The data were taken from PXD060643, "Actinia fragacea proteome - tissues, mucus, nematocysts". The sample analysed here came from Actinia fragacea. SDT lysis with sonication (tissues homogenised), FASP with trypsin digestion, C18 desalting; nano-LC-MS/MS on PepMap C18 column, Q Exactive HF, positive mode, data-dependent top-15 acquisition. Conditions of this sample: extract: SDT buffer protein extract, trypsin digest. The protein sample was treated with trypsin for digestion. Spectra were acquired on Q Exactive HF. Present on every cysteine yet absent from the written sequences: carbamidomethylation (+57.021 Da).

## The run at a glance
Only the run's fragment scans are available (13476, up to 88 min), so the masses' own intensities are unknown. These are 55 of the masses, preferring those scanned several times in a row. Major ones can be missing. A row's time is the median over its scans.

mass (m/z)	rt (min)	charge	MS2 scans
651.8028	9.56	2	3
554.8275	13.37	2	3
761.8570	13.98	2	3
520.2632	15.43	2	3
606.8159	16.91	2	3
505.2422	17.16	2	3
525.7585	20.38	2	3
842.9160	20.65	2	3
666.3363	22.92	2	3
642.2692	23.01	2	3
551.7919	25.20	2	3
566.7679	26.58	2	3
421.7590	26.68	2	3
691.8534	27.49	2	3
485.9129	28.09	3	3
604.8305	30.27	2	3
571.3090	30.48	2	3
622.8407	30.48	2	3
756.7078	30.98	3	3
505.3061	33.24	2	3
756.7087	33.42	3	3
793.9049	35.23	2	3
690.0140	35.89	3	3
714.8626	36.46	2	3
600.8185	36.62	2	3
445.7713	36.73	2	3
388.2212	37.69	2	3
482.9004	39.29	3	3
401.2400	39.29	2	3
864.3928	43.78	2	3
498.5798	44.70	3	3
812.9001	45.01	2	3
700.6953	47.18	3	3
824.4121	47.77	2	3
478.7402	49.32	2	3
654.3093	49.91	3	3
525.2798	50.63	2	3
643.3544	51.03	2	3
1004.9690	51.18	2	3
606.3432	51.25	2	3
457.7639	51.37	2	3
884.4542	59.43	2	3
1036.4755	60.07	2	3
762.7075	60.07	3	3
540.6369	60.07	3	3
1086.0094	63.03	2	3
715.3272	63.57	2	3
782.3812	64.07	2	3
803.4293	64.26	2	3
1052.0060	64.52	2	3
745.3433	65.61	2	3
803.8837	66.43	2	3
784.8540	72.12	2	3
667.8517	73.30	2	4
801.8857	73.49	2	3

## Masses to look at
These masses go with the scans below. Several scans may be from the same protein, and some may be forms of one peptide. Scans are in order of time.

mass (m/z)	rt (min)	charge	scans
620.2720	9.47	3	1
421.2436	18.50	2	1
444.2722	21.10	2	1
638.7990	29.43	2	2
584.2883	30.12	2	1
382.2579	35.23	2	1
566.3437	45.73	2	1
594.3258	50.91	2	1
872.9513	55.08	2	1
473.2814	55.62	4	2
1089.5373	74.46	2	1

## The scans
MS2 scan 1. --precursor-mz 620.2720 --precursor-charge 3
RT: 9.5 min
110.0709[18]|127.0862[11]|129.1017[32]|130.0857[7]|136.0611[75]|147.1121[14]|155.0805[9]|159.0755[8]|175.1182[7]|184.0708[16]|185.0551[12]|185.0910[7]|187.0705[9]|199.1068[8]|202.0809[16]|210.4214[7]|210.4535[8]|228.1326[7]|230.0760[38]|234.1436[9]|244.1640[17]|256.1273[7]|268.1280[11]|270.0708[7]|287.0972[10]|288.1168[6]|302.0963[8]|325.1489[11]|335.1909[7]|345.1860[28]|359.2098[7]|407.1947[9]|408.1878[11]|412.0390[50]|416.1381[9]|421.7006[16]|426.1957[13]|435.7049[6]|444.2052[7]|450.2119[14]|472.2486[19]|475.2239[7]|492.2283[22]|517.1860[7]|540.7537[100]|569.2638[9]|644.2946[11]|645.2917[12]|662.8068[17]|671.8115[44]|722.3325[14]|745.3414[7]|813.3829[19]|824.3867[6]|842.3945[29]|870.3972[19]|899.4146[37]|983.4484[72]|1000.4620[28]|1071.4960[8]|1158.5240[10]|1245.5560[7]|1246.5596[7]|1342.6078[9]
Assignment: NDGETPSSATGPTGDHTSK, secure
Peak annotations:
147.1121 y1
234.1436 y2
335.1909 y3
472.2486 y4
644.2946 y6
745.3414 y7
842.3945 y8
421.7006 y8++
899.4146 y9
450.2119 y9++
1000.4620 y10
1071.4960 y11
1158.5240 y12
1245.5560 y13
1342.6078 y14
671.8115 y14++
722.3325 y15++
230.0760 b2
287.0972 b3
416.1381 b4
517.1860 b5
129.1017 y1-H2O
130.0857 y1-NH3
569.2638 y5-H2O
824.3867 y8-H2O
662.8068 y14-H2O++
270.0708 b3-NH3
202.0809 a2
127.0862 GP-CO internal
155.0805 GP internal
159.0755 SA internal
185.0910 PS internal
187.0705 GE internal
199.1068 TP internal
256.1273 TGP internal
288.1168 GET internal
302.0963 DGE internal
444.2052 PSSAT internal
110.0709 immonium H
1246.5596 y13 M+1

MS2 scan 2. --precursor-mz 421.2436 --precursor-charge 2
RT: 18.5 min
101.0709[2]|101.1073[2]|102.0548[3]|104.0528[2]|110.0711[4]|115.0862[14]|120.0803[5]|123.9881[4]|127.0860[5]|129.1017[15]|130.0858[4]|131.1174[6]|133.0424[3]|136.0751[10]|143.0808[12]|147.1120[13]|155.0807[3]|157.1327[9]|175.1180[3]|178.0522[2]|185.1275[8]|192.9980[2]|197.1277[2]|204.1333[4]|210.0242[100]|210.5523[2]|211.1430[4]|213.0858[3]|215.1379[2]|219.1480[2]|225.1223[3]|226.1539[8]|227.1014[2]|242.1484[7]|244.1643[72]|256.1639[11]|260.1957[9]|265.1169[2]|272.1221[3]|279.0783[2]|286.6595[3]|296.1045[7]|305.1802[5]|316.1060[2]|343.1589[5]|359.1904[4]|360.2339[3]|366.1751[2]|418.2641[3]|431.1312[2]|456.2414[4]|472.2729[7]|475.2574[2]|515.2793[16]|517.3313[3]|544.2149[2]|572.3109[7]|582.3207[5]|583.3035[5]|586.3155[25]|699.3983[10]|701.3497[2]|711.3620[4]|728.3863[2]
Assignment: AALAGVDPK, secure
Peak annotations:
147.1120 y1
244.1643 y2
359.1904 y3
515.2793 y5
586.3155 y6
699.3983 y7
143.0808 b2
256.1639 b3
129.1017 y1-H2O
130.0858 y1-NH3
226.1539 y2-H2O
115.0862 a2
242.1484 LAG internal
272.1221 GVD internal
343.1589 AGVD internal
101.1073 immonium K

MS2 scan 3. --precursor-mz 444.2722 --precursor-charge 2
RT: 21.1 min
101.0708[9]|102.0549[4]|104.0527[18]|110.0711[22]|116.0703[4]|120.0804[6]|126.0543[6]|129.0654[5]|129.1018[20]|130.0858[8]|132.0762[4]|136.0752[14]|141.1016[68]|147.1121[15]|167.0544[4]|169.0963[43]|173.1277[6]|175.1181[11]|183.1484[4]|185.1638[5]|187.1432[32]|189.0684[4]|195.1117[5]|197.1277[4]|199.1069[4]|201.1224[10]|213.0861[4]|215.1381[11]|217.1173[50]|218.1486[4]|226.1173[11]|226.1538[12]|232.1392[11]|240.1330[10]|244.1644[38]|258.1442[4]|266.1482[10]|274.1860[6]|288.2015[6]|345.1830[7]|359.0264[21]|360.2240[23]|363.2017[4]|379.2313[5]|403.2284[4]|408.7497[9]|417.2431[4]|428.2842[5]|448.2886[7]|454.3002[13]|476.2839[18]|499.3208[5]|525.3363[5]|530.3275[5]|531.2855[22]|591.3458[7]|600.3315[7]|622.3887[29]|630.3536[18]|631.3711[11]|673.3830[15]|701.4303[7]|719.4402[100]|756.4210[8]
Assignment: APPPAPLPK, secure
Peak annotations:
147.1121 y1
244.1644 y2
454.3002 y4
525.3363 y5
622.3887 y6
719.4402 y7
360.2240 y7++
408.7497 y8++
169.0963 b2
266.1482 b3
363.2017 b4
531.2855 b6
129.1018 y1-H2O
130.0858 y1-NH3
226.1538 y2-H2O
141.1016 a2
195.1117 PP internal
379.2313 PAPL internal
476.2839 PPAPL internal

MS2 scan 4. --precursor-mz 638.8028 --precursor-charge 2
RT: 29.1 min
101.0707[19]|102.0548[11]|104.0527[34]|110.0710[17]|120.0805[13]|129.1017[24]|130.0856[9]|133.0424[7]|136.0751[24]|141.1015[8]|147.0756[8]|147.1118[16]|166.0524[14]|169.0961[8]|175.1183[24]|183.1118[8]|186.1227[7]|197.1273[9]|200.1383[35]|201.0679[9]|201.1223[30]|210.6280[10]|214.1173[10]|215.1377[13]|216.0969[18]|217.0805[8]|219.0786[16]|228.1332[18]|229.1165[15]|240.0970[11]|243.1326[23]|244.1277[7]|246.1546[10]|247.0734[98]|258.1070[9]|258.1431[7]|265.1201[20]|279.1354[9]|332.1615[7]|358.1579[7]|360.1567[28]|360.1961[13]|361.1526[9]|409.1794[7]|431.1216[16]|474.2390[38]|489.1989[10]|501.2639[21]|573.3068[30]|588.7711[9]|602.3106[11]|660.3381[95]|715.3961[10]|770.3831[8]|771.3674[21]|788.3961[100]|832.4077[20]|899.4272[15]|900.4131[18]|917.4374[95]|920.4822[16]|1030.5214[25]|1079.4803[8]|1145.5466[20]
Assignment: MDIEQSVNNAR, secure
Peak annotations:
175.1183 y1
246.1546 y2
360.1961 y3
474.2390 y4
573.3068 y5
660.3381 y6
788.3961 y7
917.4374 y8
1030.5214 y9
1145.5466 y10
247.0734 b2
360.1567 b3
489.1989 b4
770.3831 y7-H2O
771.3674 y7-NH3
899.4272 y8-H2O
900.4131 y8-NH3
219.0786 a2
332.1615 a3
186.1227 VN-CO internal
201.1223 DI-CO internal
214.1173 VN internal
215.1377 IE-CO internal
216.0969 QS internal
229.1165 DI internal
240.0970 EQ-H2O internal
243.1326 IE internal
258.1070 EQ internal
358.1579 DIE internal
101.0707 immonium Q
102.0548 immonium E
104.0527 immonium M

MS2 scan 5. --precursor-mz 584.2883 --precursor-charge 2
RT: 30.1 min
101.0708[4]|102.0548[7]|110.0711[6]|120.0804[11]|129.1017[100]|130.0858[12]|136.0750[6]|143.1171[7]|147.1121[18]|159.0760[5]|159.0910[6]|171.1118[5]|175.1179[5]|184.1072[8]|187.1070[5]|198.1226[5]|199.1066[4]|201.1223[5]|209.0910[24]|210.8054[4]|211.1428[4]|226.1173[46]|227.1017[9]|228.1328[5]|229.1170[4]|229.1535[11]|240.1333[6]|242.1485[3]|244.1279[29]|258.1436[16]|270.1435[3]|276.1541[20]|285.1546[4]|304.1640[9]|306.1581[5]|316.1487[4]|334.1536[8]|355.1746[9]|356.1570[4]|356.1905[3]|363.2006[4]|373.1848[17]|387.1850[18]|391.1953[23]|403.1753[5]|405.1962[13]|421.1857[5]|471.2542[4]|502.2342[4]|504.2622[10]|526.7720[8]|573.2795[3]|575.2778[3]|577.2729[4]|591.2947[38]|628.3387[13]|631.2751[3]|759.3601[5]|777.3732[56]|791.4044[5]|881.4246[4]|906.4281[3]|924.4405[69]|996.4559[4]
Assignment: DKFWSVEEK, secure
Peak annotations:
147.1121 y1
276.1541 y2
405.1962 y3
504.2622 y4
591.2947 y5
777.3732 y6
924.4405 y7
526.7720 y8++
244.1279 b2
391.1953 b3
577.2729 b4
129.1017 y1-H2O
130.0858 y1-NH3
258.1436 y2-H2O
387.1850 y3-H2O
573.2795 y5-H2O
759.3601 y6-H2O
906.4281 y7-H2O
226.1173 b2-H2O
227.1017 b2-NH3
373.1848 b3-H2O
363.2006 a3
575.2778 parent-H2O++
187.1070 SV internal
201.1223 VE-CO internal
229.1170 VE internal
306.1581 FW-CO internal
316.1487 SVE internal
334.1536 FW internal
403.1753 FWS-H2O internal
421.1857 FWS internal
102.0548 immonium E
120.0804 immonium F
159.0910 immonium W

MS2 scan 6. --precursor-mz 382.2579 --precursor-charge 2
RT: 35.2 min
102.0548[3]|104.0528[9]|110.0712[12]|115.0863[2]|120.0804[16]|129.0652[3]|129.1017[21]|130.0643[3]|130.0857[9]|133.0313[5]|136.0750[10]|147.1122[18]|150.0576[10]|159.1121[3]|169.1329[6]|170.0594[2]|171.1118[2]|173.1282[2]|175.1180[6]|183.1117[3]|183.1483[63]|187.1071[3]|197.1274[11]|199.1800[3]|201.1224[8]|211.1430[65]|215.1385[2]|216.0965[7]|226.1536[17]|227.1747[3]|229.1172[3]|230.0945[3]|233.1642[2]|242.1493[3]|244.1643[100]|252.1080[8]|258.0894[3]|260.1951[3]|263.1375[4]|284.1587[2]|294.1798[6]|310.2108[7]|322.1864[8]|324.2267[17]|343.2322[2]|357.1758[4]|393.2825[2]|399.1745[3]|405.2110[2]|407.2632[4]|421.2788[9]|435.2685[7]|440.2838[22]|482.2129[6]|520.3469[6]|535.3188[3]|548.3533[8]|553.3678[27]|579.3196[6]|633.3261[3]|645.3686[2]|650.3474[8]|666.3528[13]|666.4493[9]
Assignment: PIIPVPK, secure
Peak annotations:
147.1122 y1
244.1643 y2
343.2322 y3
440.2838 y4
553.3678 y5
666.4493 y6
211.1430 b2
324.2267 b3
421.2788 b4
520.3469 b5
129.1017 y1-H2O
130.0857 y1-NH3
226.1536 y2-H2O
183.1483 a2
393.2825 a4
169.1329 PV-CO internal
197.1274 PV internal
199.1800 II-CO internal
227.1747 II internal
294.1798 PVP internal
310.2108 IPV internal
407.2632 IPVP internal

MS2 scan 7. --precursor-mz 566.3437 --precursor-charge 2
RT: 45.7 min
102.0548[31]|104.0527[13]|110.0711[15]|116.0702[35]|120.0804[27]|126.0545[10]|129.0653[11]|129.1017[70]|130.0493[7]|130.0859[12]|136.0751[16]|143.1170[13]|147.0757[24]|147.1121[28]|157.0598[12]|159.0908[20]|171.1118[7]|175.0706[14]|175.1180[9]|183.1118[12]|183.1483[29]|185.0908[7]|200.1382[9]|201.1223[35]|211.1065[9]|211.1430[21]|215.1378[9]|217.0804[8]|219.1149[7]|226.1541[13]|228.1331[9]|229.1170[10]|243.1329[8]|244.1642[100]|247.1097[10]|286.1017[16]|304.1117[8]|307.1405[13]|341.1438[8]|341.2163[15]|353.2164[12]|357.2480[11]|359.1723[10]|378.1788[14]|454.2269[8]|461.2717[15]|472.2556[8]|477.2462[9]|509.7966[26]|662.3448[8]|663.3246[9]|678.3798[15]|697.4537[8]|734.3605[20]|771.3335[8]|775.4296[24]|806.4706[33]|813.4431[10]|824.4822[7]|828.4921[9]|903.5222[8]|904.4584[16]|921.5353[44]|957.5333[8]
Assignment: IPPPEQLLKP, secure
Peak annotations:
116.0702 y1
244.1642 y2
357.2480 y3
824.4822 y7
921.5353 y8
461.2717 y8++
509.7966 y9++
211.1430 b2
662.3448 b6
775.4296 b7
226.1541 y2-H2O
806.4706 y7-H2O
903.5222 y8-H2O
183.1483 a2
678.3798 PPEQLL internal
102.0548 immonium E

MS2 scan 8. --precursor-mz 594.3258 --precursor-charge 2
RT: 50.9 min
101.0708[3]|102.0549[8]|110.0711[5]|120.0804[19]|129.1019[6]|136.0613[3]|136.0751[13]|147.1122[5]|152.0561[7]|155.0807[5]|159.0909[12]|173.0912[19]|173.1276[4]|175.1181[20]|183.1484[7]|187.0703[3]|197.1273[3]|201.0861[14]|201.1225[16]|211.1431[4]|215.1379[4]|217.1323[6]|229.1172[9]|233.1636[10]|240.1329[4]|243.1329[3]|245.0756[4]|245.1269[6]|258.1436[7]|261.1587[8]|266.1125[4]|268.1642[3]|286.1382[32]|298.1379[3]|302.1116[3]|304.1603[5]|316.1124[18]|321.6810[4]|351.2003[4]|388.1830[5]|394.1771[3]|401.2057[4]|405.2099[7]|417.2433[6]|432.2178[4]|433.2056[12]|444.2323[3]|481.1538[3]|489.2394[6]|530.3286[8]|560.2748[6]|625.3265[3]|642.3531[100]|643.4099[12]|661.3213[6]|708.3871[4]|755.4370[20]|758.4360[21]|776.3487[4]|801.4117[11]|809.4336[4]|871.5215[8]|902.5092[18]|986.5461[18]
Assignment: GDIFIPIQER, secure
Peak annotations:
175.1181 y1
304.1603 y2
432.2178 y3
642.3531 y5
321.6810 y5++
755.4370 y6
902.5092 y7
286.1382 b3
433.2056 b4
625.3265 b6-H2O
258.1436 a3
405.2099 a4
183.1484 IP-CO internal
201.1225 DI-CO internal
211.1431 IP internal
229.1172 DI internal
233.1636 IF-CO internal
261.1587 IF internal
101.0708 immonium Q
102.0549 immonium E
120.0804 immonium F

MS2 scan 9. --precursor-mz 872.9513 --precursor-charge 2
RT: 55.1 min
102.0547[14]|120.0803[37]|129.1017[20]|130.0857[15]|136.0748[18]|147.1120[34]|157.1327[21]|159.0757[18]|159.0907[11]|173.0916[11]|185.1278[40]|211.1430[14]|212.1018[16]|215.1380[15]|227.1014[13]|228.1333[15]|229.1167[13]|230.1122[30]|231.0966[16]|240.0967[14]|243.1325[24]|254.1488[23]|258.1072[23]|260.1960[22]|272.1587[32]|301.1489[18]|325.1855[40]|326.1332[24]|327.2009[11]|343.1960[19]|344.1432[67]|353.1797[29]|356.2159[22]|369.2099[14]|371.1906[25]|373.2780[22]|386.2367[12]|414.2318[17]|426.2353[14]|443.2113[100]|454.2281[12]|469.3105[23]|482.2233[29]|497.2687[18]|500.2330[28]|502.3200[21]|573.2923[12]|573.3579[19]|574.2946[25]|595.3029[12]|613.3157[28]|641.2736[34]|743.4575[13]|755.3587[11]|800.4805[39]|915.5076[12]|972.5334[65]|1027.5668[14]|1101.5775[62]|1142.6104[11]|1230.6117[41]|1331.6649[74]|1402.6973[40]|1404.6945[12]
Assignment: LASAATEEGDGGLGE(+14.02)ILK, favoured
Peak annotations:
147.1120 y1
260.1960 y2
373.2780 y3
573.3579 y5
743.4575 y7
800.4805 y8
915.5076 y9
972.5334 y10
1101.5775 y11
1230.6117 y12
1331.6649 y13
1402.6973 y14
185.1278 b2
272.1587 b3
343.1960 b4
414.2318 b5
129.1017 y1-H2O
130.0857 y1-NH3
254.1488 b3-H2O
325.1855 b4-H2O
497.2687 b6-H2O
755.3587 b8-H2O
157.1327 a2
386.2367 a5
159.0757 AS internal
173.0916 AT internal
212.1018 ASA-H2O internal
228.1333 GGL internal
230.1122 ASA internal
231.0966 TE internal
301.1489 ASAA internal
371.1906 GLGE(+14.02) internal
102.0547 immonium E

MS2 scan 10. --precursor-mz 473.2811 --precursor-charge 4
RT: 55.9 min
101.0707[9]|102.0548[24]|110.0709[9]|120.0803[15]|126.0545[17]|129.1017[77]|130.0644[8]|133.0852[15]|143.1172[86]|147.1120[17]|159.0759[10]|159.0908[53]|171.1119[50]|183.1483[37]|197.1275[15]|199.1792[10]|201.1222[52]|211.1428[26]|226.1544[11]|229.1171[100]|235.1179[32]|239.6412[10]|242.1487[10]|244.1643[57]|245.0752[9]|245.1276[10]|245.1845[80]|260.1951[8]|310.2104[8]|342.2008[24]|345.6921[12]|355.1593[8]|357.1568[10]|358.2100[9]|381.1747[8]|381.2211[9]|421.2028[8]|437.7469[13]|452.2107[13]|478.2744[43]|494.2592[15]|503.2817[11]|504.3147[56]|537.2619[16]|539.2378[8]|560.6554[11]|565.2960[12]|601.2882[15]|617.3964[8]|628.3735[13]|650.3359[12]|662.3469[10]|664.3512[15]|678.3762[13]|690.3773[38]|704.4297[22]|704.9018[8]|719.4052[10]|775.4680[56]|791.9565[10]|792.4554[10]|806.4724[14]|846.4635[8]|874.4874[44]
Compared with scan 7, this peptide measures about 758.42 Da heavier. The peaks in common include that scan's b2 and b6. Shifted by that mass: that scan's y1 to 874.4874 (y7 here).
Assignment: IPPPEQLLKPLWPHPK, secure
Peak annotations:
147.1120 y1
244.1643 y2
381.2211 y3
478.2744 y4
239.6412 y4++
664.3512 y5
874.4874 y7
437.7469 y7++
791.9565 y13++
560.6554 y14+++
211.1428 b2
662.3469 b6
129.1017 y1-H2O
226.1544 y2-H2O
183.1483 a2
355.1593 PEQ internal
421.2028 PPPE internal
452.2107 PPEQ internal
565.2960 PPEQL internal
678.3762 PPEQLL internal
101.0707 immonium Q
102.0548 immonium E
110.0709 immonium H
159.0908 immonium W
792.4554 y13++ M+1

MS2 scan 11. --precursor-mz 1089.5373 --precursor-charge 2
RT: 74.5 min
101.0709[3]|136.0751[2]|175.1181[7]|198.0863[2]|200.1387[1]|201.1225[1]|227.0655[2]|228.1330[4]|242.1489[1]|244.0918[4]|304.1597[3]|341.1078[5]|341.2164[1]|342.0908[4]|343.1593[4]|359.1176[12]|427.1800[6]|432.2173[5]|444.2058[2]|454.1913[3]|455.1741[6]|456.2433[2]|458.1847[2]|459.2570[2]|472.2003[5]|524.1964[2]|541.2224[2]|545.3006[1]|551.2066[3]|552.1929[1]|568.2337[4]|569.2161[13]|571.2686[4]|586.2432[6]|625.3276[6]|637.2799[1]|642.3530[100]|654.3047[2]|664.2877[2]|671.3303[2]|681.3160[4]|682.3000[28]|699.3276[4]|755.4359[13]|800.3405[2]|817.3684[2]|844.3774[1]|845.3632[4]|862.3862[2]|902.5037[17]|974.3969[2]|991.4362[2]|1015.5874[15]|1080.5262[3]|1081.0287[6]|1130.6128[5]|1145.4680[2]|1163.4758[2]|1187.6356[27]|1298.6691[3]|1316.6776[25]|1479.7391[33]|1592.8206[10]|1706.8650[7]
Compared with scan 8, this peptide measures about 990.42 Da heavier. Shared peaks include scan 8's y1, y2, y3, y5, y6 and y7.
Assignment: QDDLNLYEGDIFIPIQER, secure
Peak annotations:
175.1181 y1
304.1597 y2
432.2173 y3
545.3006 y4
642.3530 y5
755.4359 y6
902.5037 y7
1015.5874 y8
1130.6128 y9
1187.6356 y10
1316.6776 y11
1479.7391 y12
1592.8206 y13
1706.8650 y14
244.0918 b2
359.1176 b3
472.2003 b4
586.2432 b5
699.3276 b6
862.3862 b7
991.4362 b8
1163.4758 b10
625.3276 y5-NH3
1298.6691 y11-H2O
227.0655 b2-NH3
341.1078 b3-H2O
342.0908 b3-NH3
454.1913 b4-H2O
455.1741 b4-NH3
568.2337 b5-H2O
569.2161 b5-NH3
681.3160 b6-H2O
682.3000 b6-NH3
844.3774 b7-H2O
845.3632 b7-NH3
974.3969 b8-NH3
1145.4680 b10-H2O
101.0709 a1
444.2058 a4
671.3303 a6
1080.5262 parent-H2O++
1081.0287 parent-NH3++
200.1387 LN-CO internal
228.1330 LN internal
242.1489 IQ internal
341.2164 LNL internal
343.1593 DLN internal
456.2433 DLNL internal
458.1847 DDLN internal
136.0751 immonium Y

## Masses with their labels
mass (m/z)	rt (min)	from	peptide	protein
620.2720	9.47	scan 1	NDGETPSSATGPTGDHTSK	Metalloendopeptidase (A0A6P8HAS9)
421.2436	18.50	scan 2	AALAGVDPK	Serine/threonine-protein phosphatase (A0A6P8ID42)
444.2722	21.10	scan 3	APPPAPLPK	Drebrin-like protein B (A0A6P8I2N6)
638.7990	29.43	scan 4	MDIEQSVNNAR	ADP-ribosylation factor-binding protein GGA2-like (A0A6P8ICM4)
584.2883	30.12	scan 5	DKFWSVEEK	Drebrin-like protein B (A0A6P8I2N6)
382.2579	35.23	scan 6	PIIPVPK	Drebrin-like protein B (A0A6P8I2N6)
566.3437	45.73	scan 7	IPPPEQLLKP	Alanine--glyoxylate aminotransferase (A0A6P8ICF4)
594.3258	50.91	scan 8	GDIFIPIQER	Metalloendopeptidase (A0A6P8HAS9)
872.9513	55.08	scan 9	LASAATEEGDGGLGE(+14.02)ILK (uncertain)	ADP-ribosylation factor-binding protein GGA2-like (A0A6P8ICM4), if the peptide is right
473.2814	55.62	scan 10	IPPPEQLLKPLWPHPK	Alanine--glyoxylate aminotransferase (A0A6P8ICF4)
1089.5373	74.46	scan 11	QDDLNLYEGDIFIPIQER	Metalloendopeptidase (A0A6P8HAS9)

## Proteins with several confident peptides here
- Scans 1, 8 and 11: 3 peptides of Metalloendopeptidase (LOC116287250, A0A6P8HAS9, Actinia tenebrosa). These scans cover residues 47-64 and 433-451 of its 659 residues.
- Scans 3, 5 and 6: 3 peptides of Drebrin-like protein B (LOC116297894, A0A6P8I2N6, Actinia tenebrosa). These scans cover residues 175-183, 299-307 and 360-366 of its 594 residues.
- Scans 7 and 10: 2 peptides of Alanine--glyoxylate aminotransferase (LOC116300507, A0A6P8ICF4, Actinia tenebrosa). These scans cover residues 12-27 of its 396 residues.